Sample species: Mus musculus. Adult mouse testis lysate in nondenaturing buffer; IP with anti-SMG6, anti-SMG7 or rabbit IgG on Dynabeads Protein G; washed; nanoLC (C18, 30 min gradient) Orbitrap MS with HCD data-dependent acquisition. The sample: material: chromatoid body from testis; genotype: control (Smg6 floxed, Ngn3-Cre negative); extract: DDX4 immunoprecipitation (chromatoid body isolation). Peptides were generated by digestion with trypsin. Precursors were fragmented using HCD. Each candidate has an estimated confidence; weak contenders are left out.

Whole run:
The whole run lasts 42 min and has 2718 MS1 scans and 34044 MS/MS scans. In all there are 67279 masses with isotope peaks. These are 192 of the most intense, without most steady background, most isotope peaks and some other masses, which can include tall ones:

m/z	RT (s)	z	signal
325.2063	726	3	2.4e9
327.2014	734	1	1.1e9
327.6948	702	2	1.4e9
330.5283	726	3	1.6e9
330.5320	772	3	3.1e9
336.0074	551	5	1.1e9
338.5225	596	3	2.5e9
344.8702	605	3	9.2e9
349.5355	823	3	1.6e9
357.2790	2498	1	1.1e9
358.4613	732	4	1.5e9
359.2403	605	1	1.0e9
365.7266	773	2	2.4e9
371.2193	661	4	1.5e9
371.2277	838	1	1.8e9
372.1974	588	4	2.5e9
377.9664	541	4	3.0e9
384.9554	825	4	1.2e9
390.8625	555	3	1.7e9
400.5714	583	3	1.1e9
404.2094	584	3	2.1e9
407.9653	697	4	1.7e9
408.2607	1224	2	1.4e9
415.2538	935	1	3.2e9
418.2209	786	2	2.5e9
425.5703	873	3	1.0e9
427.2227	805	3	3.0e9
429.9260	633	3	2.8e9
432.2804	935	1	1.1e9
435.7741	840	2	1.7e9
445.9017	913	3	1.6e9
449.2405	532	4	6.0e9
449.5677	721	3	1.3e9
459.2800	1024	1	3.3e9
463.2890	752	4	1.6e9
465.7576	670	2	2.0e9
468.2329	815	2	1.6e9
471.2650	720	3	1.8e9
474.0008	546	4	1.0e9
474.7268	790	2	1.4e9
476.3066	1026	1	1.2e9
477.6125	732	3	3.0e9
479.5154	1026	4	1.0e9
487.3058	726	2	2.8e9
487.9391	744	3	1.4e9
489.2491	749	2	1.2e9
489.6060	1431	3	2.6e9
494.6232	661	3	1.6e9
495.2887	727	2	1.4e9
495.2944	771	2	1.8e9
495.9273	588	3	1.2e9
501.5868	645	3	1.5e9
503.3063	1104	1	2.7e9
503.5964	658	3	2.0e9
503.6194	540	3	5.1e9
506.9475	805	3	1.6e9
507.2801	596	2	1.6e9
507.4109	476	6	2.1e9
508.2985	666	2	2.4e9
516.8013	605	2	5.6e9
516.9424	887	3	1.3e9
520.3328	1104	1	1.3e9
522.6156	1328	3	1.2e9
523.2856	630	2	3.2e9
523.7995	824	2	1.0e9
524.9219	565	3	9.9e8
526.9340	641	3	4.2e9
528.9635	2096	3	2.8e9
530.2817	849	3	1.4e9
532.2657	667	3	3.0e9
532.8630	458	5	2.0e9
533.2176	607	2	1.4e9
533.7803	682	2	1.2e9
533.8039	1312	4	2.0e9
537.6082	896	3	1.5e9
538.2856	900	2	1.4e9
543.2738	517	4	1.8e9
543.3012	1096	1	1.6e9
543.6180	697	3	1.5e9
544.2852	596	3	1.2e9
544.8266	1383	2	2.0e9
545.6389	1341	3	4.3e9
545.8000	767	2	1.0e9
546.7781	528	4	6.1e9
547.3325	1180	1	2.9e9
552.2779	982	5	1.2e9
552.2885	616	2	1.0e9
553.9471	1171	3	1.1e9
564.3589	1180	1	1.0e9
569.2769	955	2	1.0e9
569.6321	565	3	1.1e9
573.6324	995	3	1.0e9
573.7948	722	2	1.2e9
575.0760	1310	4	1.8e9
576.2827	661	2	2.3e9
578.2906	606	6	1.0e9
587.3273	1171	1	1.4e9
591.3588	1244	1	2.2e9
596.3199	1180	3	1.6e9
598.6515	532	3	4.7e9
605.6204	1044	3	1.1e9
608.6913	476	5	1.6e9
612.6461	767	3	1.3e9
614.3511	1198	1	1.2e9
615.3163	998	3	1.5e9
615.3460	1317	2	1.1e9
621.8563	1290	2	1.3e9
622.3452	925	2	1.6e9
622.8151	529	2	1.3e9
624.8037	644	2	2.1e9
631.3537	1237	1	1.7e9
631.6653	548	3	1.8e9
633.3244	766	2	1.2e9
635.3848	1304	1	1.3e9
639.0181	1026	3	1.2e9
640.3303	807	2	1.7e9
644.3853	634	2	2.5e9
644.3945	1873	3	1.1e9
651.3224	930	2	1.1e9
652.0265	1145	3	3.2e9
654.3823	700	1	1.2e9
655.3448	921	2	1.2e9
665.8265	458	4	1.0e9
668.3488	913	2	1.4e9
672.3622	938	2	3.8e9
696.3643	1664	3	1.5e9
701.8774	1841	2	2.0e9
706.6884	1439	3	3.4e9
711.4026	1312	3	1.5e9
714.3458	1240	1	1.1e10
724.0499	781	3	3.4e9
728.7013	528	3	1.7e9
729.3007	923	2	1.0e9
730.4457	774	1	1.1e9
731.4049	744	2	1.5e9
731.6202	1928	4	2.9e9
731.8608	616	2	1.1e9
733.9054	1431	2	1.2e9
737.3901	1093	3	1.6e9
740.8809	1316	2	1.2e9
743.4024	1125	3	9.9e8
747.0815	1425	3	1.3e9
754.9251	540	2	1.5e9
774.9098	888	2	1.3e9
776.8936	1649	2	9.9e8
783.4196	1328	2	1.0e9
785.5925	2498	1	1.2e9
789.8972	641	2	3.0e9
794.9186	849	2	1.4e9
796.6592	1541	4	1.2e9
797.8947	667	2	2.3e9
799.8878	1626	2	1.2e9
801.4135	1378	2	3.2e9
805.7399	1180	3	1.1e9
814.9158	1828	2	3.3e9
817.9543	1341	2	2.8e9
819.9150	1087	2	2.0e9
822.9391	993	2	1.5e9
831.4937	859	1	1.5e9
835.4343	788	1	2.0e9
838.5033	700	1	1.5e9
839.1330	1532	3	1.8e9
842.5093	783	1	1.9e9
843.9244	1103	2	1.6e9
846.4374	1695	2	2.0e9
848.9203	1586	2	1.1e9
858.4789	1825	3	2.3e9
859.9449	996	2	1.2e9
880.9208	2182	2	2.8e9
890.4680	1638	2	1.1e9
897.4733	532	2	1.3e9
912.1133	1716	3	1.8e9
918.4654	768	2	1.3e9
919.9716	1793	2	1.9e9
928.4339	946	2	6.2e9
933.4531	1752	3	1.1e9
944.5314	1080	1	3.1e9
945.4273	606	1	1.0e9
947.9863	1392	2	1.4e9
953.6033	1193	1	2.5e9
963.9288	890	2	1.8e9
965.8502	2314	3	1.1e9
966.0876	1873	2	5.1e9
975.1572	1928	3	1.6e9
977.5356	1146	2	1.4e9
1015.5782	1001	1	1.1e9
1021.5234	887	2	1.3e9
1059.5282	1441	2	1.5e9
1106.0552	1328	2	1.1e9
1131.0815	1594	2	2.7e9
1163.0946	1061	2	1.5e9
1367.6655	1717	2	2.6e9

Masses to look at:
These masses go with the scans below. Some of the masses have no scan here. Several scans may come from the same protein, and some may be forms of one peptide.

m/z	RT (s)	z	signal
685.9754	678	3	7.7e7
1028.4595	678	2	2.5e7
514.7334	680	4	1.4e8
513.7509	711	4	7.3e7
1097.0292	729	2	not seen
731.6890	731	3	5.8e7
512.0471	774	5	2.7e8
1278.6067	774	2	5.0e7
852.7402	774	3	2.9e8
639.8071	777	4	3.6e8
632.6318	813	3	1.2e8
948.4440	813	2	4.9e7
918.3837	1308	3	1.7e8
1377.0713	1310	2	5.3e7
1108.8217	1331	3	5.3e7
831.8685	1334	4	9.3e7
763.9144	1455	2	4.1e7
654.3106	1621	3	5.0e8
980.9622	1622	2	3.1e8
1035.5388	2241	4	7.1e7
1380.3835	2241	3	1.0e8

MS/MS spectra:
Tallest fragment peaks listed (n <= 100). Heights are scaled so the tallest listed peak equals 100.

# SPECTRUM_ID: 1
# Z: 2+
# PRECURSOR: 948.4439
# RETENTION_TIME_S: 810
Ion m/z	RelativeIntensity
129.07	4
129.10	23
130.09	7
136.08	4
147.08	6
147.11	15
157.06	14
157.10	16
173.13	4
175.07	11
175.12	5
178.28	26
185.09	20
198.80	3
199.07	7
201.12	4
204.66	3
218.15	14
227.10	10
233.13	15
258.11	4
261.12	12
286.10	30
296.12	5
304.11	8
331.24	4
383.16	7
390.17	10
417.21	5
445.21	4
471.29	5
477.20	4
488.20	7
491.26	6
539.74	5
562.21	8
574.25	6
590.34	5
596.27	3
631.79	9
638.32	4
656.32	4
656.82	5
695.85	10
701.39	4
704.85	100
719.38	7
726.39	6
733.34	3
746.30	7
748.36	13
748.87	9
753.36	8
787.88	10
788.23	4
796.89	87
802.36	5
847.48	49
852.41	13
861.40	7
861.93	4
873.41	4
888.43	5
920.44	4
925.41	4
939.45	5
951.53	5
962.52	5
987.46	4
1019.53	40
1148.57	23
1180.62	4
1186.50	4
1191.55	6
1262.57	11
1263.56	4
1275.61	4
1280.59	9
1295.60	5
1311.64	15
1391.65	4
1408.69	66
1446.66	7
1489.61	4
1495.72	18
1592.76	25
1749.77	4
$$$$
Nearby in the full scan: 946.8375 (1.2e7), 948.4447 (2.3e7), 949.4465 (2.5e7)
Best hit: SSEPSPYEGDTRVC[+57.0215]LAK
Confidence: confident, 99%
Source protein: Tudor domain-containing protein 6 (Tdrd6, P61407)
Fragment assignments:
* 129.10 = y1-H2O
* 130.09 = y1-NH3
* 136.08 = immonium Y
* 147.08 = a2
* 147.11 = y1
* 157.06 = b2-H2O
* 157.10 = PS-CO internal
* 175.07 = b2
* 185.09 = PS internal
* 201.12 = y2-NH3
* 218.15 = y2
* 227.10 = EP internal
* 233.13 = PY-CO internal
* 261.12 = PY internal
* 286.10 = b3-H2O
* 304.11 = b3
* 331.24 = y3
* 383.16 = b4-H2O
* 390.17 = PYE internal
* 445.21 = PSPY internal
* 477.20 = SPYE internal
* 488.20 = b5
* 491.26 = y4
* 562.21 = PYEGD internal
* 574.25 = PSPYE internal
* 590.34 = y5
* 656.32 = y11^2+
* 656.82 = y11^2+ M+1
* 695.85 = y12-H2O^2+
* 704.85 = y12^2+
* 748.36 = y13^2+
* 787.88 = y14-H2O^2+
* 796.89 = y14^2+
* 847.48 = y7
* 852.41 = y15-H2O^2+
* 939.45 = p-H2O^2+
* 962.52 = y8
* 1019.53 = y9
* 1148.57 = y10
* 1311.64 = y11
* 1391.65 = y12-NH3
* 1408.69 = y12
* 1495.72 = y13
* 1592.76 = y14
* 1749.77 = b16

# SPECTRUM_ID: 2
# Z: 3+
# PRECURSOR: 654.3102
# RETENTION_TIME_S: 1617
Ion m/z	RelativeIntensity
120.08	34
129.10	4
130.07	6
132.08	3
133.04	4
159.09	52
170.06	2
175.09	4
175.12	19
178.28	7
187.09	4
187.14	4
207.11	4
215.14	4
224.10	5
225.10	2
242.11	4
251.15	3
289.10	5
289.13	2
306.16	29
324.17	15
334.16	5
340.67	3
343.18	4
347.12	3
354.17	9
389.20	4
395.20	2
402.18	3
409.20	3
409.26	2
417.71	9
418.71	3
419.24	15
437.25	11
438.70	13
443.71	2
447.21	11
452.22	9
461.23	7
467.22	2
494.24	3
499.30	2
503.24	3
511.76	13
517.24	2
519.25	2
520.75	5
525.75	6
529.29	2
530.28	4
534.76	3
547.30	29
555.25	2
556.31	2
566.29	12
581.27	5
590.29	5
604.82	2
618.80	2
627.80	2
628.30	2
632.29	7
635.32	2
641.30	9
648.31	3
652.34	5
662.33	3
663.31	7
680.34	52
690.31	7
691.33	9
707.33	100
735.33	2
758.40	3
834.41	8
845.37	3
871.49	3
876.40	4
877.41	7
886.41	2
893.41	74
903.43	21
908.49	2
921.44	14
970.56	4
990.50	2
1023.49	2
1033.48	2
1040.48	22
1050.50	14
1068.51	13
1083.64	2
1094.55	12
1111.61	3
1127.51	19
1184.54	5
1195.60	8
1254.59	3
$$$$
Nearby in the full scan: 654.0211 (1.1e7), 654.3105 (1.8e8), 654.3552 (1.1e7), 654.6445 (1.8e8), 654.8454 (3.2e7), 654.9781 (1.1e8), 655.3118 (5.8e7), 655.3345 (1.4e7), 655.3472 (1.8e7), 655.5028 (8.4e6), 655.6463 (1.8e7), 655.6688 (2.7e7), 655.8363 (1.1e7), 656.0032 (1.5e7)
Best hit: VSHIENPGSFWC[+57.0215]QLMR
Confidence: confident, 99%
Source protein: Tudor domain-containing protein 6 (Tdrd6, P61407)
Fragment assignments:
* 120.08 = immonium F
* 133.04 = immonium C(cam)
* 159.09 = immonium W
* 175.12 = y1
* 224.10 = PGS-H2O internal
* 225.10 = SH internal
* 242.11 = PGS internal
* 251.15 = HI internal
* 289.10 = C[+57.0215]Q internal
* 289.13 = y2-NH3
* 306.16 = y2
* 324.17 = b3
* 334.16 = FW internal
* 340.67 = b6^2+
* 347.12 = WC[+57.0215] internal
* 354.17 = y5^2+
* 389.20 = b7^2+
* 402.18 = C[+57.0215]QL internal
* 409.20 = b8-NH3^2+
* 409.26 = a4
* 417.71 = b8^2+
* 419.24 = y3
* 437.25 = b4
* 438.70 = y6-NH3^2+
* 447.21 = y6^2+
* 452.22 = b9-H2O^2+
* 461.23 = b9^2+
* 467.22 = SHIE internal
* 494.24 = HIEN internal
* 520.75 = y7^2+
* 525.75 = b10-H2O^2+
* 530.28 = y4-NH3
* 534.76 = b10^2+
* 547.30 = y4
* 555.25 = y8-H2O^2+
* 566.29 = b5
* 618.80 = b11-H2O^2+
* 627.80 = b11^2+
* 632.29 = y10-H2O^2+
* 641.30 = y10^2+
* 648.31 = p-H2O^3+
* 652.34 = a6
* 662.33 = b6-H2O
* 663.31 = b6-NH3
* 680.34 = b6
* 690.31 = y5-NH3
* 707.33 = y5
* 834.41 = b8
* 893.41 = y6
* 903.43 = b9-H2O
* 921.44 = b9
* 1040.48 = y7
* 1050.50 = b10-H2O
* 1068.51 = b10
* 1127.51 = y8
* 1184.54 = y9
* 1254.59 = b11

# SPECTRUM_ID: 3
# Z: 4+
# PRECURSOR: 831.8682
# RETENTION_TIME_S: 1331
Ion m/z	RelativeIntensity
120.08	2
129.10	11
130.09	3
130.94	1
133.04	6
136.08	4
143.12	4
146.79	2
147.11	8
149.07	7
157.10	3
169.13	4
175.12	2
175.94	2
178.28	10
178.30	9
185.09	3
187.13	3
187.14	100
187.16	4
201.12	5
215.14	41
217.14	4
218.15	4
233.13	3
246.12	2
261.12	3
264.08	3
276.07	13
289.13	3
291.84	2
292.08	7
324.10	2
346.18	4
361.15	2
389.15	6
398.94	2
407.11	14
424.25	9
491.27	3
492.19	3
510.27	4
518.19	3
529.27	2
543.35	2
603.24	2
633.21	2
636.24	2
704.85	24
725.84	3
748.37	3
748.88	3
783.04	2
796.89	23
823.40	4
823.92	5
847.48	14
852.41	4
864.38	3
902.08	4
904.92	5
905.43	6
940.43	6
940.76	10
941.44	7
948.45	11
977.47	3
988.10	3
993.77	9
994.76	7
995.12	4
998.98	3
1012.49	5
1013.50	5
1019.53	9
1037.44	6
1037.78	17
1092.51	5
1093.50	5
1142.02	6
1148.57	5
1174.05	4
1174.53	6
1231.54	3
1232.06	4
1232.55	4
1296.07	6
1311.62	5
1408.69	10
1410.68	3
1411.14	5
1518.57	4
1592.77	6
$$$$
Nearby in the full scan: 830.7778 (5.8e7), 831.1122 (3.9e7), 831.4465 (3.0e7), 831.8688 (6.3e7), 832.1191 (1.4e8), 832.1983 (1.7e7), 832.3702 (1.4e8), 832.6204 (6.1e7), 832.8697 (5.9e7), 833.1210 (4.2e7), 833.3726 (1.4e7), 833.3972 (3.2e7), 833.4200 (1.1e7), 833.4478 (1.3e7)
Against scan 1, this peptide measures about 1428.57 Da heavier. The peaks in common include scan 1's y9, y10, y11, y12, y12^2+, y13^2+, y14 and y14^2+.
Best hit: TLMC[+57.0215]DIEDYC[+57.0215]KSSEPSPYEGDTRVC[+57.0215]LAK
Confidence: confident, 99%
Source protein: Tudor domain-containing protein 6 (Tdrd6, P61407)
Fragment assignments:
* 129.10 = y1-H2O
* 130.09 = y1-NH3
* 133.04 = immonium C(cam)
* 136.08 = immonium Y
* 147.11 = y1
* 157.10 = PS-CO internal
* 185.09 = PS internal
* 187.14 = a2
* 201.12 = y2-NH3
* 215.14 = b2
* 218.15 = y2
* 233.13 = PY-CO internal
* 261.12 = PY internal
* 264.08 = MC[+57.0215]-CO internal
* 276.07 = C[+57.0215]D internal
* 289.13 = C[+57.0215]K internal
* 292.08 = MC[+57.0215] internal
* 324.10 = YC[+57.0215] internal
* 346.18 = b3
* 389.15 = C[+57.0215]DI internal
* 407.11 = MC[+57.0215]D internal
* 424.25 = y7^2+
* 491.27 = y4
* 510.27 = y9^2+
* 518.19 = C[+57.0215]DIE internal
* 704.85 = y12^2+
* 748.37 = y13^2+
* 783.04 = y20^3+
* 796.89 = y14^2+
* 847.48 = y7
* 852.41 = y15-H2O^2+
* 864.38 = y22^3+
* 902.08 = y23^3+
* 904.92 = y16^2+
* 940.43 = y24^3+
* 948.45 = y17^2+
* 993.77 = y25^3+
* 1012.49 = y18^2+
* 1019.53 = y9
* 1037.44 = y26^3+
* 1037.78 = y26^3+ M+1
* 1092.51 = y19^2+
* 1148.57 = y10
* 1174.05 = y20^2+
* 1231.54 = y21^2+
* 1296.07 = y22^2+
* 1311.62 = y11
* 1408.69 = y12
* 1592.77 = y14

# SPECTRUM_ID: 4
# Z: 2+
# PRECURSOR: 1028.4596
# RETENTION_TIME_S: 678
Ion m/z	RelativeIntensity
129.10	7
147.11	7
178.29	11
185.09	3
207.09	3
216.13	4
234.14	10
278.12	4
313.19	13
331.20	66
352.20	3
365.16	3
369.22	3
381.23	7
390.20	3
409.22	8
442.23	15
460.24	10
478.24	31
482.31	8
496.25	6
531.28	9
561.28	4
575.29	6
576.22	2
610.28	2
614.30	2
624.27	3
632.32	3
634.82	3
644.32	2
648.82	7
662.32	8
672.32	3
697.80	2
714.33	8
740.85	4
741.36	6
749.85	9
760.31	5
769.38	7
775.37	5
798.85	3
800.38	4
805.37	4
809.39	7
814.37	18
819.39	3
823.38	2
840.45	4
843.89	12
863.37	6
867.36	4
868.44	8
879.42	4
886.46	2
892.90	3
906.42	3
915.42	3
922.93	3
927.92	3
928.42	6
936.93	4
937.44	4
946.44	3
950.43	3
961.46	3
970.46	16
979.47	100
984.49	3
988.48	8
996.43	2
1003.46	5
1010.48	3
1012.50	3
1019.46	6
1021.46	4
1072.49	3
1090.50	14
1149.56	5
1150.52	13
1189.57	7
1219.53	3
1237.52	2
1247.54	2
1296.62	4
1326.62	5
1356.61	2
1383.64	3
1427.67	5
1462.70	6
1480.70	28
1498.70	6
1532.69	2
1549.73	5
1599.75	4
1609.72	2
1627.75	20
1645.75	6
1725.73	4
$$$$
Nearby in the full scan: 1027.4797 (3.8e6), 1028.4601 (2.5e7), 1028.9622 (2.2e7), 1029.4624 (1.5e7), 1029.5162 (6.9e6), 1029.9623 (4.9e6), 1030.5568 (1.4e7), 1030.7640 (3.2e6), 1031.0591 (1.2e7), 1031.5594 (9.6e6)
Best hit: LSAHS[+79.9663]PGHVSGHFMAEPSK
Confidence: confident, 99%
Source protein: Tudor domain-containing protein 6 (Tdrd6, P61407)
Fragment assignments:
* 129.10 = y1-H2O
* 147.11 = y1
* 185.09 = PS internal
* 216.13 = y2-H2O
* 234.14 = y2
* 313.19 = y3-H2O
* 331.20 = y3
* 381.23 = a4
* 409.22 = b4
* 442.23 = y4-H2O
* 460.24 = y4
* 478.24 = b5-H3PO4
* 531.28 = y5
* 575.29 = b6-H3PO4
* 576.22 = b5
* 624.27 = b12^2+
* 632.32 = b7-H3PO4
* 644.32 = y6-H2O
* 648.82 = b13-H3PO4^2+
* 662.32 = y6
* 697.80 = b13^2+
* 714.33 = b14-H3PO4^2+
* 740.85 = y14^2+
* 749.85 = b15-H3PO4^2+
* 769.38 = b8-H3PO4
* 775.37 = y15-H3PO4^2+
* 798.85 = b15^2+
* 809.39 = y7
* 814.37 = b16-H3PO4^2+
* 843.89 = y16-H3PO4^2+
* 863.37 = b16^2+
* 867.36 = b8
* 868.44 = b9-H3PO4
* 879.42 = y17-H3PO4^2+
* 892.90 = y16^2+
* 906.42 = b18-H3PO4^2+
* 922.93 = y18-H3PO4^2+
* 928.42 = y8-H2O
* 946.44 = y8
* 979.47 = p-H3PO4^2+
* 1003.46 = y9
* 1012.50 = b11-H3PO4
* 1019.46 = p-H2O^2+
* 1072.49 = y10-H2O
* 1090.50 = y10
* 1149.56 = b12-H3PO4
* 1189.57 = y11
* 1247.54 = b12
* 1296.62 = b13-H3PO4
* 1326.62 = y12
* 1383.64 = y13
* 1427.67 = b14-H3PO4
* 1462.70 = y14-H2O
* 1480.70 = y14
* 1498.70 = b15-H3PO4
* 1549.73 = y15-H3PO4
* 1627.75 = b16-H3PO4
* 1725.73 = b16

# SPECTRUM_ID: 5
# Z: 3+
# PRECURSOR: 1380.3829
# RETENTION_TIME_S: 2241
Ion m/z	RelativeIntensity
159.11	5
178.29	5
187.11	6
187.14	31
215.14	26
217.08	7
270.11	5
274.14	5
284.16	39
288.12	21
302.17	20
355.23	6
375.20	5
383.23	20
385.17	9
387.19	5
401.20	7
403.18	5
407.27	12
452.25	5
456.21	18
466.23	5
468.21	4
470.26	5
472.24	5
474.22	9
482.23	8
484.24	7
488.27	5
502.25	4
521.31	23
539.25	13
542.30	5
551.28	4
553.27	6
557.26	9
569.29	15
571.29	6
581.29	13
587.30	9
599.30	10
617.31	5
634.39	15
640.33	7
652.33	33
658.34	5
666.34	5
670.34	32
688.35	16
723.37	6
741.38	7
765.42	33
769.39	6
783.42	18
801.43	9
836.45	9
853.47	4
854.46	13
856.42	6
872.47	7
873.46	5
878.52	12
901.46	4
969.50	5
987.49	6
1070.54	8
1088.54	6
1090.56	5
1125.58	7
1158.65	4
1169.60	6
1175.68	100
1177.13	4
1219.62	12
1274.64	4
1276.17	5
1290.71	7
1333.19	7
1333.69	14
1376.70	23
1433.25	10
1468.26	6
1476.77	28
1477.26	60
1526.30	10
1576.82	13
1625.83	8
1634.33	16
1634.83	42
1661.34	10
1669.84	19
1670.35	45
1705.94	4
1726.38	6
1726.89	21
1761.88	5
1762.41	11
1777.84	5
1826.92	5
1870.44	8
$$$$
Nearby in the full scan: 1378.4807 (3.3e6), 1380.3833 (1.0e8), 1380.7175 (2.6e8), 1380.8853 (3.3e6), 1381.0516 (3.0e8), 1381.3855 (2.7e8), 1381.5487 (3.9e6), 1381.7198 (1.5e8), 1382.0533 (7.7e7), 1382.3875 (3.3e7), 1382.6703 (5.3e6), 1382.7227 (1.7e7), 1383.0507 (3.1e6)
Best hit: TLSVSEALADTVSLSNLSTAQDTEKVTSDPSLLMLNFLK
Confidence: confident, 99%
Source protein: Tudor domain-containing protein 6 (Tdrd6, P61407)
Fragment assignments:
* 159.11 = SV-CO internal
* 187.11 = SV internal
* 187.14 = a2
* 215.14 = b2
* 217.08 = SE internal
* 270.11 = SEA-H2O internal
* 274.14 = SVS internal
* 284.16 = b3-H2O
* 288.12 = SEA internal
* 302.17 = b3
* 375.20 = LNF internal
* 383.23 = b4-H2O
* 387.19 = VSEA internal
* 401.20 = SEAL internal
* 403.18 = SVSE internal
* 407.27 = y3
* 470.26 = b5-H2O
* 474.22 = DTEK internal
* 488.27 = b5
* 521.31 = y4
* 542.30 = PSLLM internal
* 599.30 = b6-H2O
* 617.31 = b6
* 634.39 = y5
* 670.34 = b7-H2O
* 688.35 = b7
* 765.42 = y6
* 783.42 = b8-H2O
* 801.43 = b8
* 853.47 = y15^2+
* 854.46 = b9-H2O
* 872.47 = b9
* 878.52 = y7
* 969.50 = b10-H2O
* 987.49 = b10
* 1070.54 = b11-H2O
* 1088.54 = b11
* 1125.58 = y20^2+
* 1158.65 = y10-NH3
* 1169.60 = b12-H2O
* 1175.68 = y10
* 1219.62 = y22^2+
* 1274.64 = b13
* 1276.17 = y23^2+
* 1290.71 = y11
* 1333.19 = y24^2+
* 1333.69 = y24^2+ M+1
* 1376.70 = y25^2+
* 1433.25 = y26^2+
* 1468.26 = y27-NH3^2+
* 1476.77 = y27^2+
* 1477.26 = y27^2+ M+1
* 1526.30 = y28^2+
* 1576.82 = y29^2+
* 1625.83 = y30-NH3^2+
* 1634.33 = y30^2+
* 1634.83 = y30^2+ M+1
* 1661.34 = y31-NH3^2+
* 1669.84 = y31^2+
* 1670.35 = y31^2+ M+1
* 1705.94 = y15
* 1726.38 = y32^2+
* 1726.89 = y32^2+ M+1

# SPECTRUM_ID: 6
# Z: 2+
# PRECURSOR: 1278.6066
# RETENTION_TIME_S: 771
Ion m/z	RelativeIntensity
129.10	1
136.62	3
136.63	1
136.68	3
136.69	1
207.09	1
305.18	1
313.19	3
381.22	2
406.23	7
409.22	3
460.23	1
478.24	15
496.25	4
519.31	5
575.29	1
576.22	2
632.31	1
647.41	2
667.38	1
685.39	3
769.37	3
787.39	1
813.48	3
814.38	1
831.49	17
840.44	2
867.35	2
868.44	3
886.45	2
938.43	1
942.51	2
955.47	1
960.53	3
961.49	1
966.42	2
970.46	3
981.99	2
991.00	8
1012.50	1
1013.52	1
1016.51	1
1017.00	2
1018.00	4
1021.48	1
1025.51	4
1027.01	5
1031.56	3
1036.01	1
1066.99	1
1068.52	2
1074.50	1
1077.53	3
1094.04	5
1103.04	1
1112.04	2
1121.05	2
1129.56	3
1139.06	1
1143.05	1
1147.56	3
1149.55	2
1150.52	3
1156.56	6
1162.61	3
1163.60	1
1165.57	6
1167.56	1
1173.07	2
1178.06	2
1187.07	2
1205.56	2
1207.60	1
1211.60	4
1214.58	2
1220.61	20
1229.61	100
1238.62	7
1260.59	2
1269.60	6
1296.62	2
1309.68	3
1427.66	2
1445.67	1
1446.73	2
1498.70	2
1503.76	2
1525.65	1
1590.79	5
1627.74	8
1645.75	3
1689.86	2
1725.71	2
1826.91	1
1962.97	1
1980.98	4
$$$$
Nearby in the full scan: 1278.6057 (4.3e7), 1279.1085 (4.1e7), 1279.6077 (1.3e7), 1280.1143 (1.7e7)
Compared with scan 4, the neutral mass is about 500.29 Da heavier. Recurring here: scan 4's b4, b5, b8 and b16. Shifted by that mass: scan 4's y1 to 647.41 (y6 here), y3 to 831.49 (y8 here), y4 to 960.53 (y9 here), y5 to 1031.56 (y10 here), y6 to 1162.61 (y11 here).
Best hit: LSAHS[+79.9663]PGHVSGHFMAEPSKITSAK
Confidence: confident, 99%
Source protein: Tudor domain-containing protein 6 (Tdrd6, P61407)
Fragment assignments:
* 129.10 = y1-H2O
* 305.18 = y3
* 313.19 = PSK internal
* 381.22 = a4
* 406.23 = y4
* 409.22 = b4
* 478.24 = b5-H3PO4
* 519.31 = y5
* 575.29 = b6-H3PO4
* 576.22 = b5
* 632.31 = b7-H3PO4
* 647.41 = y6
* 769.37 = b8-H3PO4
* 787.39 = y15-NH3^2+
* 813.48 = y8-H2O
* 814.38 = b16-H3PO4^2+
* 831.49 = y8
* 867.35 = b8
* 868.44 = b9-H3PO4
* 955.47 = b10-H3PO4
* 960.53 = y9
* 966.42 = b9
* 970.46 = b19-H3PO4^2+
* 981.99 = y19-H2O^2+
* 991.00 = y19^2+
* 1012.50 = b11-H3PO4
* 1025.51 = y20-H3PO4^2+
* 1027.01 = b20-H3PO4^2+
* 1031.56 = y10
* 1066.99 = b20-H2O^2+
* 1074.50 = y20^2+
* 1077.53 = b21-H3PO4^2+
* 1094.04 = y21-H3PO4^2+
* 1121.05 = b22-H3PO4^2+
* 1129.56 = y22-H3PO4^2+
* 1149.55 = b12-H3PO4
* 1156.56 = b23-H3PO4^2+
* 1162.61 = y11
* 1173.07 = y23-H3PO4^2+
* 1205.56 = b23^2+
* 1229.61 = p-H3PO4^2+
* 1269.60 = p-H2O^2+
* 1296.62 = b13-H3PO4
* 1309.68 = y12
* 1427.66 = b14-H3PO4
* 1446.73 = y13
* 1498.70 = b15-H3PO4
* 1503.76 = y14
* 1525.65 = b14
* 1590.79 = y15
* 1627.74 = b16-H3PO4
* 1689.86 = y16
* 1725.71 = b16
* 1826.91 = y17
* 1962.97 = y19-H2O
* 1980.98 = y19

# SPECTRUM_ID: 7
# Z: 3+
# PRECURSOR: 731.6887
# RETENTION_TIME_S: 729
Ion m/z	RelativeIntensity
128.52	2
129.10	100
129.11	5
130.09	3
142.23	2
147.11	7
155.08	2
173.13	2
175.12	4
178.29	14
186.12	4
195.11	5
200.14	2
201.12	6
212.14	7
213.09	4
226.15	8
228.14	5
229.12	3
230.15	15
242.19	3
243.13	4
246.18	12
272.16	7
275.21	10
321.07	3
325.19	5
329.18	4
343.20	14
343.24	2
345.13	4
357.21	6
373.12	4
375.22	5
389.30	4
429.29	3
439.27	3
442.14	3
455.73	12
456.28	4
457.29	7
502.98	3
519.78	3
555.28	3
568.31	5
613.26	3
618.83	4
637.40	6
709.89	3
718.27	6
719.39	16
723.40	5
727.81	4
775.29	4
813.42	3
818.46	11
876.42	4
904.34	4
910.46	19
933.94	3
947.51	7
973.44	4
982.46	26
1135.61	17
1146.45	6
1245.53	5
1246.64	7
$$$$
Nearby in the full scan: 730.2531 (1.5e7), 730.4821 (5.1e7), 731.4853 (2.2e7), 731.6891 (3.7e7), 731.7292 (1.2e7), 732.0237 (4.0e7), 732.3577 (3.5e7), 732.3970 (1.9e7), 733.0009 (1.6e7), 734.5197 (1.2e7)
Best hit: TKPDC[+57.0215]C[+57.0215]GKGELEVGSTVEVK
Confidence: confident, 99%
Source protein: Tudor domain-containing protein 6 (Tdrd6, P61407)
Fragment assignments:
* 129.10 = y1-H2O
* 130.09 = y1-NH3
* 147.11 = y1
* 212.14 = b2-H2O
* 230.15 = b2
* 246.18 = y2
* 357.21 = y3-H2O
* 373.12 = PDC[+57.0215] internal
* 375.22 = y3
* 456.28 = y4-H2O
* 718.27 = PDC[+57.0215]C[+57.0215]GK internal
* 719.39 = y7
* 818.46 = y8
* 876.42 = y16^2+
* 933.94 = y17^2+
* 947.51 = y9
* 982.46 = y18^2+
* 1246.64 = y12

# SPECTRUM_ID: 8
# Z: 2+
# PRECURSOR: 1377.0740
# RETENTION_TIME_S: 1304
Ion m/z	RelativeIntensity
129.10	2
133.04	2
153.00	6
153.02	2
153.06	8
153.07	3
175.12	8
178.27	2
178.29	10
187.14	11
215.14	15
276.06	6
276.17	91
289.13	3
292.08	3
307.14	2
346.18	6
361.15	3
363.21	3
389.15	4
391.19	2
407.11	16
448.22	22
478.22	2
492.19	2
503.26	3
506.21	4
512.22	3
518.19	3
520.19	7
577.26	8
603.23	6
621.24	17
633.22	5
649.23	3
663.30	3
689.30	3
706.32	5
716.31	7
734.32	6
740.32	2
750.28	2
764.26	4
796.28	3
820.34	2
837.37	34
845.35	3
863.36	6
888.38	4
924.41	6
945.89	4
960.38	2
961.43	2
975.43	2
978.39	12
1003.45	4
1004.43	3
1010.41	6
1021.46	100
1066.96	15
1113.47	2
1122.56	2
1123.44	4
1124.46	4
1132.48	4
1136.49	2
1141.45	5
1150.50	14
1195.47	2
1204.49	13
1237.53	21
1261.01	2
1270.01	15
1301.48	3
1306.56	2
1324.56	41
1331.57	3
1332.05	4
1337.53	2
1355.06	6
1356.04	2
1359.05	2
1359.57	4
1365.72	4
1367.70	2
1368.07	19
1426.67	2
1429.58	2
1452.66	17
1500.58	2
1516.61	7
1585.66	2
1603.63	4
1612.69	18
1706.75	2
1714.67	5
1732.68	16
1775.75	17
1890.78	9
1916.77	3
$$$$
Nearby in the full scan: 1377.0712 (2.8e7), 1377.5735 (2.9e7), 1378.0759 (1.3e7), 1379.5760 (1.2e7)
Compared with scan 3, this peptide measures about 571.31 Da lighter. Recurring here: that scan's b2 and b3. Moved by the same mass: scan 3's y7 to 276.17 (y2 here), y9 to 448.22 (y4 here), y10 to 577.26 (y5 here), y11 to 740.32 (y6 here), y12 to 837.37 (y7 here).
Best hit: TLMC[+57.0215]DIEDYC[+57.0215]KSSEPSPYEGDTR
Confidence: confident, 99%
Source protein: Tudor domain-containing protein 6 (Tdrd6, P61407)
Fragment assignments:
* 133.04 = immonium C(cam)
* 175.12 = y1
* 187.14 = a2
* 215.14 = b2
* 276.06 = C[+57.0215]D internal
* 276.17 = y2
* 289.13 = C[+57.0215]K internal
* 292.08 = MC[+57.0215] internal
* 346.18 = b3
* 389.15 = C[+57.0215]DI internal
* 391.19 = y3
* 407.11 = MC[+57.0215]D internal
* 448.22 = y4
* 478.22 = a4
* 506.21 = b4
* 518.19 = C[+57.0215]DIE internal
* 520.19 = LMC[+57.0215]D internal
* 577.26 = y5
* 603.23 = b5-H2O
* 621.24 = b5
* 706.32 = a6
* 716.31 = b6-H2O
* 734.32 = b6
* 740.32 = y6
* 837.37 = y7
* 845.35 = b7-H2O
* 863.36 = b7
* 888.38 = y15^2+
* 924.41 = y8
* 945.89 = y16^2+
* 960.38 = b8-H2O
* 978.39 = b8
* 1003.45 = y9-H2O
* 1004.43 = y9-NH3
* 1010.41 = y17^2+
* 1021.46 = y9
* 1066.96 = y18^2+
* 1123.44 = b9-H2O
* 1124.46 = y19^2+
* 1132.48 = y10-H2O
* 1141.45 = b9
* 1150.50 = y10
* 1195.47 = y20-H2O^2+
* 1204.49 = y20^2+
* 1237.53 = y11
* 1261.01 = y21-H2O^2+
* 1270.01 = y21^2+
* 1301.48 = b10
* 1306.56 = y12-H2O
* 1324.56 = y12
* 1368.07 = p-H2O^2+
* 1429.58 = b11
* 1452.66 = y13
* 1516.61 = b12
* 1612.69 = y14
* 1714.67 = b14-H2O
* 1732.68 = b14
* 1775.75 = y15
* 1890.78 = y16
* 1916.77 = b16

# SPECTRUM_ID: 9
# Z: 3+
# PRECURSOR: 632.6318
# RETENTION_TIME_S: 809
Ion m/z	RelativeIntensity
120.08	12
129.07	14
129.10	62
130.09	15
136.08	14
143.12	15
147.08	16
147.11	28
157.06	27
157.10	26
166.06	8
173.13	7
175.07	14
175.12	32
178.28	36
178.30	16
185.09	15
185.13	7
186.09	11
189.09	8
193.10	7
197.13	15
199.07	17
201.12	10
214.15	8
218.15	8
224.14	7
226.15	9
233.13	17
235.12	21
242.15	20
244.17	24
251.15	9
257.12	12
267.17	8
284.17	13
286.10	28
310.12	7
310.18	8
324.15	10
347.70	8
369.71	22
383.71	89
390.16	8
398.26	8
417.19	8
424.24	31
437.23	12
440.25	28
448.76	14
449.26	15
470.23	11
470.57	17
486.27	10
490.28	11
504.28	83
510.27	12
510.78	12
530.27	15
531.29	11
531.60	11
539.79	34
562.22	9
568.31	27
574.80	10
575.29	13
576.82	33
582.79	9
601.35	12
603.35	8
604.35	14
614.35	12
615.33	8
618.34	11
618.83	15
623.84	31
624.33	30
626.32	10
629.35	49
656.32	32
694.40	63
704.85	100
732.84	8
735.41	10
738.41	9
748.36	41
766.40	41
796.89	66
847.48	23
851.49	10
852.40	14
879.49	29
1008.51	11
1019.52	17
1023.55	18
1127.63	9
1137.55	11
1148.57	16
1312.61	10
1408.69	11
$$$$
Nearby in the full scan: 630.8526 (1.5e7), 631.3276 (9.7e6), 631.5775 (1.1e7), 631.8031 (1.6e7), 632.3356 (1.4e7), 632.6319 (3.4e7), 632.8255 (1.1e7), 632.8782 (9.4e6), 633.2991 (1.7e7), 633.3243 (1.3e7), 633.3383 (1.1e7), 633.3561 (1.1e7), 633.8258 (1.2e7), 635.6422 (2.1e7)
Same neutral mass as scan 1, in a different charge state and at about the same time. Recurring here: scan 1's y2, y7, y10, y11^2+, y12, y12^2+, y13^2+ and y14^2+.
Best hit: SSEPSPYEGDTRVC[+57.0215]LAK
Confidence: confident, 99%
Source protein: Tudor domain-containing protein 6 (Tdrd6, P61407)
Fragment assignments:
* 129.10 = y1-H2O
* 130.09 = y1-NH3
* 136.08 = immonium Y
* 147.08 = a2
* 147.11 = y1
* 157.06 = b2-H2O
* 175.07 = b2
* 201.12 = y2-NH3
* 218.15 = y2
* 286.10 = b3-H2O
* 390.16 = PYE internal
* 424.24 = y7^2+
* 510.27 = y9^2+
* 531.60 = y14^3+
* 562.22 = PYEGD internal
* 656.32 = y11^2+
* 704.85 = y12^2+
* 748.36 = y13^2+
* 796.89 = y14^2+
* 847.48 = y7
* 852.40 = y15-H2O^2+
* 1148.57 = y10
* 1408.69 = y12

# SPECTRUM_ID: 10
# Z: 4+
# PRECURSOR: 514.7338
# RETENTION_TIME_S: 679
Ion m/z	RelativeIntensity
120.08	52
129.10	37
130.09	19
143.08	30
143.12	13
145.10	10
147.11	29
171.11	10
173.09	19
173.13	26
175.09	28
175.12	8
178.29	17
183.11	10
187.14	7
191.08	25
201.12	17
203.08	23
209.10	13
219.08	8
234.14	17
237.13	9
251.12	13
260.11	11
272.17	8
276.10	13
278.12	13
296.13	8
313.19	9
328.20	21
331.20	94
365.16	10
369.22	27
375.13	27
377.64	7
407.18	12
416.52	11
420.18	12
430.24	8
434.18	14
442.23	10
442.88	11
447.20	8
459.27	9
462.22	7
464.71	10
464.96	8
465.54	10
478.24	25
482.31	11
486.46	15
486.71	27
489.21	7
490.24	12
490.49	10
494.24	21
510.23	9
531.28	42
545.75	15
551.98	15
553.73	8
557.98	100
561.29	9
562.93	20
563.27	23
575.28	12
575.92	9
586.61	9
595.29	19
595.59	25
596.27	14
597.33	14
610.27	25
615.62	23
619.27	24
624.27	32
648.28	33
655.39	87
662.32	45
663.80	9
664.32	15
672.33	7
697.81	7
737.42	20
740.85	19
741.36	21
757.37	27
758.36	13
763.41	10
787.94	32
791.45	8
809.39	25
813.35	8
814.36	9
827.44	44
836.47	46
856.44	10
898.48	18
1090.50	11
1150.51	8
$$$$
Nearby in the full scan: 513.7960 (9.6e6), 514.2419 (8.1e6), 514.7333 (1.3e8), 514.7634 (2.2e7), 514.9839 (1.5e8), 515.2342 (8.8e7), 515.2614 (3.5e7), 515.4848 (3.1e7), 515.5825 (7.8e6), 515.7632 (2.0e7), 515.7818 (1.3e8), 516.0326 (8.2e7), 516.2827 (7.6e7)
Same neutral mass as scan 4, in a different charge state and at about the same time. Shared peaks include scan 4's y1, y2, y3, y5, y6, y7, y10 and y14^2+.
Best hit: LSAHS[+79.9663]PGHVSGHFMAEPSK
Confidence: fairly confident, 95%
Source protein: Tudor domain-containing protein 6 (Tdrd6, P61407)
Fragment assignments:
* 120.08 = immonium F
* 129.10 = y1-H2O
* 130.09 = y1-NH3
* 147.11 = y1
* 173.13 = a2
* 183.11 = b2-H2O
* 201.12 = b2
* 234.14 = y2
* 278.12 = SAH-H2O internal
* 296.13 = SAH internal
* 313.19 = y3-H2O
* 331.20 = y3
* 416.52 = b12^3+
* 434.18 = b8^2+
* 442.23 = y4-H2O
* 442.88 = y12^3+
* 464.71 = y17^4+
* 464.96 = y17^4+ M+1
* 465.54 = b13^3+
* 478.24 = b5-H3PO4
* 486.46 = y18^4+
* 486.71 = y18^4+ M+1
* 490.24 = p-H3PO4^4+
* 490.49 = p-H3PO4^4+ M+1
* 494.24 = y14^3+
* 510.23 = p-H2O^4+
* 531.28 = y5
* 545.75 = y10^2+
* 575.28 = b12-H3PO4^2+
* 575.92 = b16^3+
* 595.29 = y11^2+
* 595.59 = y16^3+
* 619.27 = y17^3+
* 624.27 = b12^2+
* 648.28 = y18^3+
* 662.32 = y6
* 697.81 = b13^2+
* 740.85 = y14^2+
* 741.36 = y14^2+ M+1
* 809.39 = y7
* 1090.50 = y10

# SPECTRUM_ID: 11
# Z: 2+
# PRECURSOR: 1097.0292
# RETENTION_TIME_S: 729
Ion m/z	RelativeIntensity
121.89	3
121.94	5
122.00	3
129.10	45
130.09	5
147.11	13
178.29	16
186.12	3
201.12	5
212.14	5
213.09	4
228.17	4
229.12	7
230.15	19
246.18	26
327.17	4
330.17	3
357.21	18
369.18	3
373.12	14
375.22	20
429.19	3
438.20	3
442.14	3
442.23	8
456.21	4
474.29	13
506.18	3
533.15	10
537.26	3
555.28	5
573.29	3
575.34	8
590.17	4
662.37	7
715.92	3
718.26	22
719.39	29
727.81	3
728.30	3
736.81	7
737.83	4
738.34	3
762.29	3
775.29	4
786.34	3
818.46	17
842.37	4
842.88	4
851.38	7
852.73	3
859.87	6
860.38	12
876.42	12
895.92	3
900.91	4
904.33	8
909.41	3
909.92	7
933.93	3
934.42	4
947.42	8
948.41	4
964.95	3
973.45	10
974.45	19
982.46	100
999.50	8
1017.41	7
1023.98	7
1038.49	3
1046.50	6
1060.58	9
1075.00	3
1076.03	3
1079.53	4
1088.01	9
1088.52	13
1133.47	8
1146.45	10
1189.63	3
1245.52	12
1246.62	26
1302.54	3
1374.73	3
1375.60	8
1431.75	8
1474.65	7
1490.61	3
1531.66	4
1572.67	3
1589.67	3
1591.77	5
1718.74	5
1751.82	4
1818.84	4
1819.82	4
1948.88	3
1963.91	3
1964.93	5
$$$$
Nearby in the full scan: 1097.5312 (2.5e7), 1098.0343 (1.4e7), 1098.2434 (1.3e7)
The same neutral mass as scan 7, in a different charge state and at about the same time. Recurring here: scan 7's y1, y2, y3, y7, y8, y16^2+, y17^2+ and y18^2+.
Best hit: TKPDC[+57.0215]C[+57.0215]GKGELEVGSTVEVK
Confidence: confident, 99%
Source protein: Tudor domain-containing protein 6 (Tdrd6, P61407)
Fragment assignments:
* 129.10 = y1-H2O
* 130.09 = y1-NH3
* 147.11 = y1
* 186.12 = GK internal
* 201.12 = TV internal
* 212.14 = b2-H2O
* 213.09 = PD internal
* 228.17 = y2-H2O
* 229.12 = EV internal
* 230.15 = b2
* 246.18 = y2
* 330.17 = TVE internal
* 357.21 = y3-H2O
* 373.12 = PDC[+57.0215] internal
* 375.22 = y3
* 429.19 = GELE internal
* 442.23 = b4
* 474.29 = y4
* 506.18 = C[+57.0215]C[+57.0215]GK internal
* 533.15 = PDC[+57.0215]C[+57.0215] internal
* 575.34 = y5
* 662.37 = y6
* 718.26 = PDC[+57.0215]C[+57.0215]GK internal
* 719.39 = y7
* 737.83 = b13^2+
* 762.29 = b6
* 818.46 = y8
* 851.38 = b16-H2O^2+
* 860.38 = b16^2+
* 876.42 = y16^2+
* 900.91 = b17-H2O^2+
* 909.92 = b17^2+
* 933.93 = y17^2+
* 947.42 = b8
* 973.45 = y18-H2O^2+
* 974.45 = b18^2+
* 982.46 = y18^2+
* 1023.98 = b19^2+
* 1046.50 = y19^2+
* 1060.58 = y10
* 1088.01 = p-H2O^2+
* 1088.52 = p-NH3^2+
* 1133.47 = b10
* 1189.63 = y11
* 1374.73 = y13
* 1375.60 = b12
* 1431.75 = y14
* 1474.65 = b13
* 1531.66 = b14
* 1751.82 = y16
* 1818.84 = b17
* 1963.91 = y18

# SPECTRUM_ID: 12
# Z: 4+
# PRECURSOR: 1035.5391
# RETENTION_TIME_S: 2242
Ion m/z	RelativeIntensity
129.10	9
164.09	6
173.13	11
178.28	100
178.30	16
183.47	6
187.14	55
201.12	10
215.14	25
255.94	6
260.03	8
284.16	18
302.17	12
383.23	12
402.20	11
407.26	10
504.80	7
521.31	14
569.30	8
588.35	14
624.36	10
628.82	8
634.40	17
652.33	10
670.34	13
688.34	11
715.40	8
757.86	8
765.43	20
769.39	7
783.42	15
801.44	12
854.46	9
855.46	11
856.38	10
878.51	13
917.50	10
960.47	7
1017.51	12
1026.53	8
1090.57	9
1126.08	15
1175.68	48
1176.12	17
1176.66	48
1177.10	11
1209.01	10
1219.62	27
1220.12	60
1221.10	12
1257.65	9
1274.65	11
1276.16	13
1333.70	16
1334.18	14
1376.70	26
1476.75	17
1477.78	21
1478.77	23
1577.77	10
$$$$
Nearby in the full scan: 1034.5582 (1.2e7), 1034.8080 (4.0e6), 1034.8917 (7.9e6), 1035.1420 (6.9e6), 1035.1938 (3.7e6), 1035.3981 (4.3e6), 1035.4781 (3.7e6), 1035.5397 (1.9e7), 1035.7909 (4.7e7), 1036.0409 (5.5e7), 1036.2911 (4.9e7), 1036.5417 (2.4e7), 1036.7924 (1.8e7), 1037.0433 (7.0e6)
The same neutral mass as scan 5, at another charge and at about the same time. Shared peaks include scan 5's y5, y6, y7, y10, y22^2+, y23^2+, y25^2+ and y27^2+.
Best hit: TLSVSEALADTVSLSNLSTAQDTEKVTSDPSLLMLNFLK
Confidence: fairly confident, 90%
Source protein: Tudor domain-containing protein 6 (Tdrd6, P61407)
Fragment assignments:
* 129.10 = y1-H2O
* 173.13 = LS-CO internal
* 187.14 = a2
* 201.12 = LS internal
* 215.14 = b2
* 284.16 = b3-H2O
* 302.17 = b3
* 383.23 = b4-H2O
* 407.26 = y3
* 521.31 = y4
* 588.35 = y10^2+
* 634.40 = y5
* 670.34 = b7-H2O
* 688.34 = b7
* 765.43 = y6
* 783.42 = b8-H2O
* 801.44 = b8
* 854.46 = b9-H2O
* 878.51 = y7
* 1017.51 = y18-NH3^2+
* 1175.68 = y10
* 1176.12 = y21^2+
* 1219.62 = y22^2+
* 1220.12 = y22^2+ M+1
* 1274.65 = b13
* 1276.16 = y23^2+
* 1376.70 = y25^2+
* 1476.75 = y27^2+
* 1478.77 = y13

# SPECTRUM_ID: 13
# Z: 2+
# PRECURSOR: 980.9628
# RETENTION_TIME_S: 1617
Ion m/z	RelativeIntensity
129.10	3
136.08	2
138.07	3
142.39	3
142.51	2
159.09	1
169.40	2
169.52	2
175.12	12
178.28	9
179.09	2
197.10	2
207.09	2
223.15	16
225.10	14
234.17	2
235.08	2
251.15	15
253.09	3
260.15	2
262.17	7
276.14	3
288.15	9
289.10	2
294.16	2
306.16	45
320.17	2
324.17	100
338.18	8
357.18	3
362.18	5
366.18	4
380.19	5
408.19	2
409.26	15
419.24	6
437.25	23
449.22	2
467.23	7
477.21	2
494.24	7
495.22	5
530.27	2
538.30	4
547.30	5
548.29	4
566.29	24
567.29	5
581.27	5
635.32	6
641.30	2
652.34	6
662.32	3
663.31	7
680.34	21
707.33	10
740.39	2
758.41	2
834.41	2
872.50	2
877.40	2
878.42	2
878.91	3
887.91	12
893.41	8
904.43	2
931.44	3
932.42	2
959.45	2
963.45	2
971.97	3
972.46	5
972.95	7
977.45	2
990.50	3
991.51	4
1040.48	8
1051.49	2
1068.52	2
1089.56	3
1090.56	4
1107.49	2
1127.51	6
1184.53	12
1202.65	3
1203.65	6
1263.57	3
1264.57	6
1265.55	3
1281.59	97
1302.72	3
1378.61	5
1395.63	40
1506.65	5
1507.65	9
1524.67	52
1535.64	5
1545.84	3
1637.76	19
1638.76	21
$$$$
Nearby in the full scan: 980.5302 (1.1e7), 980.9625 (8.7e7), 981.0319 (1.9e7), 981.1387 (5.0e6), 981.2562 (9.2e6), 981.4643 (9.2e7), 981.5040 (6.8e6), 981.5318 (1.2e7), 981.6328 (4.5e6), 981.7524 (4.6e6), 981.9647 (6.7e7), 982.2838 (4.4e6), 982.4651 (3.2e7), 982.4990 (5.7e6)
Same neutral mass as scan 2, at another charge and at about the same time. Recurring here: scan 2's y2, y3, y4, y5, y6, y7, y8 and y9.
Best hit: VSHIENPGSFWC[+57.0215]QLMR
Confidence: confident, 99%
Source protein: Tudor domain-containing protein 6 (Tdrd6, P61407)
Fragment assignments:
* 159.09 = immonium W
* 175.12 = y1
* 197.10 = SH-CO internal
* 207.09 = SH-H2O internal
* 223.15 = HI-CO internal
* 225.10 = SH internal
* 251.15 = HI internal
* 289.10 = C[+57.0215]Q internal
* 306.16 = y2
* 320.17 = SHI-H2O internal
* 324.17 = b3
* 338.18 = SHI internal
* 357.18 = IEN internal
* 362.18 = HIE-H2O internal
* 380.19 = HIE internal
* 409.26 = a4
* 419.24 = y3
* 437.25 = b4
* 467.23 = SHIE internal
* 494.24 = HIEN internal
* 530.27 = y4-NH3
* 538.30 = a5
* 547.30 = y4
* 548.29 = b5-H2O
* 566.29 = b5
* 652.34 = a6
* 662.32 = b6-H2O
* 663.31 = b6-NH3
* 680.34 = b6
* 707.33 = y5
* 834.41 = b8
* 878.91 = y14-H2O^2+
* 887.91 = y14^2+
* 893.41 = y6
* 1040.48 = y7
* 1068.52 = b10
* 1127.51 = y8
* 1184.53 = y9
* 1263.57 = y10-H2O
* 1264.57 = y10-NH3
* 1281.59 = y10
* 1378.61 = y11-NH3
* 1395.63 = y11
* 1506.65 = y12-H2O
* 1507.65 = y12-NH3
* 1524.67 = y12
* 1637.76 = y13
* 1638.76 = y13 M+1

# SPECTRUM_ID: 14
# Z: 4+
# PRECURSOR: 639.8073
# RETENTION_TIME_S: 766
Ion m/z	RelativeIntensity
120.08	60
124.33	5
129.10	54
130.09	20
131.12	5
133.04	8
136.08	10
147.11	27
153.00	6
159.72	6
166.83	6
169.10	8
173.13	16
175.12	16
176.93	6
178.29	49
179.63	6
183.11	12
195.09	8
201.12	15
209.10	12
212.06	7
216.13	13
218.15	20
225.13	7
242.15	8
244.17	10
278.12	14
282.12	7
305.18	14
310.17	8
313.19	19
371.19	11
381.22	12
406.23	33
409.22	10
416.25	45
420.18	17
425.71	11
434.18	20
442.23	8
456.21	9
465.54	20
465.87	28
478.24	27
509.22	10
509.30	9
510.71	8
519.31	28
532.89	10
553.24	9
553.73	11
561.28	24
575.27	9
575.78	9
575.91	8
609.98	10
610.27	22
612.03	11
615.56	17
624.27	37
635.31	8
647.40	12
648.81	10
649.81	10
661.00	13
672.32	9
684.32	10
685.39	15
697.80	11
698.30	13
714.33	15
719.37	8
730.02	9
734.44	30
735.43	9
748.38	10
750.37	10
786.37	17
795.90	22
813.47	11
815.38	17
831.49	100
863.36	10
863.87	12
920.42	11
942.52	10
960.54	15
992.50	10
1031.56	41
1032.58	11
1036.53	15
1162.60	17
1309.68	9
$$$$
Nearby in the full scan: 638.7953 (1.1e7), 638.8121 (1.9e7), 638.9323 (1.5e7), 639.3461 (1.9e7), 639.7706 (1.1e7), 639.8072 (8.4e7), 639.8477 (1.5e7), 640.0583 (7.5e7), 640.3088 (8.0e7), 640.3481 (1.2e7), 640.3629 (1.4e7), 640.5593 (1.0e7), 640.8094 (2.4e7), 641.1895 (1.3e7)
The same neutral mass as scan 6, at another charge and at about the same time. Recurring here: scan 6's y4, y5, y6, y8, y9, y10, y11 and y12.
Best hit: LSAHS[+79.9663]PGHVSGHFMAEPSKITSAK
Confidence: fairly confident, 95%
Source protein: Tudor domain-containing protein 6 (Tdrd6, P61407)
Fragment assignments:
* 120.08 = immonium F
* 129.10 = y1-H2O
* 130.09 = y1-NH3
* 147.11 = y1
* 173.13 = a2
* 183.11 = b2-H2O
* 195.09 = GH internal
* 201.12 = b2
* 209.10 = AH internal
* 216.13 = SK internal
* 218.15 = y2
* 244.17 = a3
* 282.12 = SGH internal
* 305.18 = y3
* 313.19 = PSK internal
* 381.22 = a4
* 406.23 = y4
* 409.22 = b4
* 416.25 = y8^2+
* 434.18 = b8^2+
* 465.54 = b13^3+
* 465.87 = b13^3+ M+1
* 478.24 = b5-H3PO4
* 509.22 = b14^3+
* 519.31 = y5
* 532.89 = b15^3+
* 575.27 = b12-H3PO4^2+
* 575.91 = b16^3+
* 624.27 = b12^2+
* 635.31 = p-H2O^4+
* 647.40 = y6
* 648.81 = b13-H3PO4^2+
* 661.00 = y19^3+
* 697.80 = b13^2+
* 698.30 = b13^2+ M+1
* 714.33 = b14-H3PO4^2+
* 734.44 = y7
* 795.90 = y15^2+
* 813.47 = y8-H2O
* 831.49 = y8
* 863.36 = b16^2+
* 942.52 = y9-H2O
* 960.54 = y9
* 1031.56 = y10
* 1162.60 = y11
* 1309.68 = y12

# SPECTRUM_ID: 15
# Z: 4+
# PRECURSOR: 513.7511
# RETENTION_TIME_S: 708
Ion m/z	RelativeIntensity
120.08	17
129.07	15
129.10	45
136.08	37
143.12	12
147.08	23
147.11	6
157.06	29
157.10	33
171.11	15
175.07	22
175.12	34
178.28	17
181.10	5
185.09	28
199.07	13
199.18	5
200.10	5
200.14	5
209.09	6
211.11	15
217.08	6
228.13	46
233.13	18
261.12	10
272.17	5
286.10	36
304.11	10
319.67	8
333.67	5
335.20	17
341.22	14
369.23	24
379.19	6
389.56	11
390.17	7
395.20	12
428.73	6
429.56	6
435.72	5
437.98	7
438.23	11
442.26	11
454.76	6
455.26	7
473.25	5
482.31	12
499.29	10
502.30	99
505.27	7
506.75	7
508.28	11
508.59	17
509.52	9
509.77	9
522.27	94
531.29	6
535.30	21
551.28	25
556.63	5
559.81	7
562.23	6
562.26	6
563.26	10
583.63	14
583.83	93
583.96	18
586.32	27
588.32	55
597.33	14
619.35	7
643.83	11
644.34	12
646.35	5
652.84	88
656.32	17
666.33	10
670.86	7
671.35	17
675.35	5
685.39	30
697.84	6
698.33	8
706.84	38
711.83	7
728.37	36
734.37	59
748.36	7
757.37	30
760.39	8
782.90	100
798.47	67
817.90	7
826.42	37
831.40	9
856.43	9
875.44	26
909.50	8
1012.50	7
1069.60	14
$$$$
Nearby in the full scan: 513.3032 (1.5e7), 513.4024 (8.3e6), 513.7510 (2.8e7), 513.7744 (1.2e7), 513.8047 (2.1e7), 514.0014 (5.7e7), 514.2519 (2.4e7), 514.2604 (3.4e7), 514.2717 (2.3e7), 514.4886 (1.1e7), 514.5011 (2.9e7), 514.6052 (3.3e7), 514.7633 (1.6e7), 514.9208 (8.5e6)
Against scan 9, this peptide measures about 156.10 Da heavier. Recurring here: that scan's b2. Shifted by that mass, divided by the ion's charge: that scan's y7^2+ to 502.30 (y8^2+ here), y9^2+ to 588.32 (y10^2+ here), y11^2+ to 734.37 (y12^2+ here), y12^2+ to 782.90 (y13^2+ here), y13^2+ to 826.42 (y14^2+ here).
Best hit: SSEPSPYEGDTRVC[+57.0215]LAKR
Confidence: confident, 99%
Source protein: Tudor domain-containing protein 6 (Tdrd6, P61407)
Fragment assignments:
* 136.08 = immonium Y
* 147.08 = a2
* 157.06 = b2-H2O
* 157.10 = PS-CO internal
* 175.07 = b2
* 175.12 = y1
* 185.09 = PS internal
* 199.07 = SE-H2O internal
* 200.14 = AK internal
* 217.08 = SE internal
* 233.13 = PY-CO internal
* 261.12 = PY internal
* 286.10 = b3-H2O
* 304.11 = b3
* 335.20 = y8^3+
* 390.17 = PYE internal
* 437.98 = y15^4+
* 438.23 = y15^4+ M+1
* 502.30 = y8^2+
* 522.27 = y13^3+
* 551.28 = y14^3+
* 559.81 = y9^2+
* 583.63 = y15^3+
* 583.96 = y15^3+ M+1
* 588.32 = y10^2+
* 643.83 = y11-H2O^2+
* 644.34 = y11-H2O^2+ M+1
* 652.84 = y11^2+
* 734.37 = y12^2+
* 782.90 = y13^2+
* 817.90 = y14-NH3^2+
* 826.42 = y14^2+

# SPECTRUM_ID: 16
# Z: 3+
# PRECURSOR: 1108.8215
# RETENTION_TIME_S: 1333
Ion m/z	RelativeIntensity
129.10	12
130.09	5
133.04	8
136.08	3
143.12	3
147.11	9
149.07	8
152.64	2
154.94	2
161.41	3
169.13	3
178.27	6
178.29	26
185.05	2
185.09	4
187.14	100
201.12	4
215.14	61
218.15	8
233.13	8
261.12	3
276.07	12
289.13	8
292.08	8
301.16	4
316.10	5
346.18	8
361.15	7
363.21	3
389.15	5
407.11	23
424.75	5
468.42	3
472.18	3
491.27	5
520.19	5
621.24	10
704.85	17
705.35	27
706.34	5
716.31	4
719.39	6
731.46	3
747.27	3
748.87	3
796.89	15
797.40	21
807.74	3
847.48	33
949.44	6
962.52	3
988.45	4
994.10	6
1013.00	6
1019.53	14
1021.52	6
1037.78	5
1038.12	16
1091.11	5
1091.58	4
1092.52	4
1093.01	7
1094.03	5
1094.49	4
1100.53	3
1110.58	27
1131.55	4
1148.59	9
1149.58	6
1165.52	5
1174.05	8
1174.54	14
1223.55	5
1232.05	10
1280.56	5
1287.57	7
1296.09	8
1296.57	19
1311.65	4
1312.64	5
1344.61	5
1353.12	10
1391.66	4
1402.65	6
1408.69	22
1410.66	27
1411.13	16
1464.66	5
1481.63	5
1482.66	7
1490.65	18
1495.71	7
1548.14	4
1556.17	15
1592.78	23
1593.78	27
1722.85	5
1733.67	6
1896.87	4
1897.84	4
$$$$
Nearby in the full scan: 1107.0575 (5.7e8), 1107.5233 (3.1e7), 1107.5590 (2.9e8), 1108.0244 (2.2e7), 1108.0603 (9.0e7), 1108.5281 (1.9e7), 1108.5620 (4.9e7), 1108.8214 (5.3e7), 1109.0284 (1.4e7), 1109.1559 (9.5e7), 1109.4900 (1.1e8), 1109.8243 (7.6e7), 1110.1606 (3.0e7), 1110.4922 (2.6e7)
Same neutral mass as scan 3, at another charge and at about the same time. Shared peaks include scan 3's y11, y12, y12^2+, y14, y14^2+, y19^2+, y20^2+ and y22^2+.
Best hit: TLMC[+57.0215]DIEDYC[+57.0215]KSSEPSPYEGDTRVC[+57.0215]LAK
Confidence: confident, 99%
Source protein: Tudor domain-containing protein 6 (Tdrd6, P61407)
Fragment assignments:
* 129.10 = y1-H2O
* 130.09 = y1-NH3
* 133.04 = immonium C(cam)
* 136.08 = immonium Y
* 147.11 = y1
* 185.09 = PS internal
* 187.14 = a2
* 201.12 = y2-NH3
* 215.14 = b2
* 218.15 = y2
* 233.13 = PY-CO internal
* 261.12 = PY internal
* 276.07 = C[+57.0215]D internal
* 289.13 = C[+57.0215]K internal
* 292.08 = MC[+57.0215] internal
* 346.18 = b3
* 407.11 = MC[+57.0215]D internal
* 491.27 = y4
* 520.19 = LMC[+57.0215]D internal
* 621.24 = b5
* 704.85 = y12^2+
* 705.35 = y12^2+ M+1
* 716.31 = b6-H2O
* 796.89 = y14^2+
* 797.40 = y14^2+ M+1
* 847.48 = y7
* 962.52 = y8
* 1019.53 = y9
* 1092.52 = y19^2+
* 1131.55 = y10-NH3
* 1148.59 = y10
* 1165.52 = y20-NH3^2+
* 1174.05 = y20^2+
* 1174.54 = y20^2+ M+1
* 1287.57 = y22-NH3^2+
* 1296.09 = y22^2+
* 1311.65 = y11
* 1391.66 = y12-NH3
* 1408.69 = y12
* 1481.63 = y25-NH3^2+
* 1495.71 = y13
* 1592.78 = y14
* 1593.78 = y14 M+1

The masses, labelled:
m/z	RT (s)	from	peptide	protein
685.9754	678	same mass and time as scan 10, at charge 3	LSAHS[+79.9663]PGHVSGHFMAEPSK	Tdrd6
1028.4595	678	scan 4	LSAHS[+79.9663]PGHVSGHFMAEPSK	Tdrd6
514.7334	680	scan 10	LSAHS[+79.9663]PGHVSGHFMAEPSK	Tdrd6
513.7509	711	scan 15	SSEPSPYEGDTRVC[+57.0215]LAKR	Tdrd6
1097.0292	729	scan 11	TKPDC[+57.0215]C[+57.0215]GKGELEVGSTVEVK	Tdrd6
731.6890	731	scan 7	TKPDC[+57.0215]C[+57.0215]GKGELEVGSTVEVK	Tdrd6
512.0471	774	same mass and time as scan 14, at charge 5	LSAHS[+79.9663]PGHVSGHFMAEPSKITSAK	Tdrd6
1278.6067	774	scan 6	LSAHS[+79.9663]PGHVSGHFMAEPSKITSAK	Tdrd6
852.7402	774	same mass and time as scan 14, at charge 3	LSAHS[+79.9663]PGHVSGHFMAEPSKITSAK	Tdrd6
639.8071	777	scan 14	LSAHS[+79.9663]PGHVSGHFMAEPSKITSAK	Tdrd6
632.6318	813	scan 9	SSEPSPYEGDTRVC[+57.0215]LAK	Tdrd6
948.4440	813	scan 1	SSEPSPYEGDTRVC[+57.0215]LAK	Tdrd6
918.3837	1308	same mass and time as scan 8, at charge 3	TLMC[+57.0215]DIEDYC[+57.0215]KSSEPSPYEGDTR	Tdrd6
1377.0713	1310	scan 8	TLMC[+57.0215]DIEDYC[+57.0215]KSSEPSPYEGDTR	Tdrd6
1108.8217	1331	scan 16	TLMC[+57.0215]DIEDYC[+57.0215]KSSEPSPYEGDTRVC[+57.0215]LAK	Tdrd6
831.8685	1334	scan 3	TLMC[+57.0215]DIEDYC[+57.0215]KSSEPSPYEGDTRVC[+57.0215]LAK	Tdrd6
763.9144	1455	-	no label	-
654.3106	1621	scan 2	VSHIENPGSFWC[+57.0215]QLMR	Tdrd6
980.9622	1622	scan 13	VSHIENPGSFWC[+57.0215]QLMR	Tdrd6
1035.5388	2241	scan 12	TLSVSEALADTVSLSNLSTAQDTEKVTSDPSLLMLNFLK	Tdrd6
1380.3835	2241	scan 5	TLSVSEALADTVSLSNLSTAQDTEKVTSDPSLLMLNFLK	Tdrd6

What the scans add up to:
- Scans 1, 2, 3, 4, 5, 6, 7, 8, 9, 10, 11, 12, 13, 14, 15 and 16: 9 peptides of Tudor domain-containing protein 6 (Tdrd6, P61407). These scans cover residues 685-708, 722-796 and 803-831 of its 2134 residues.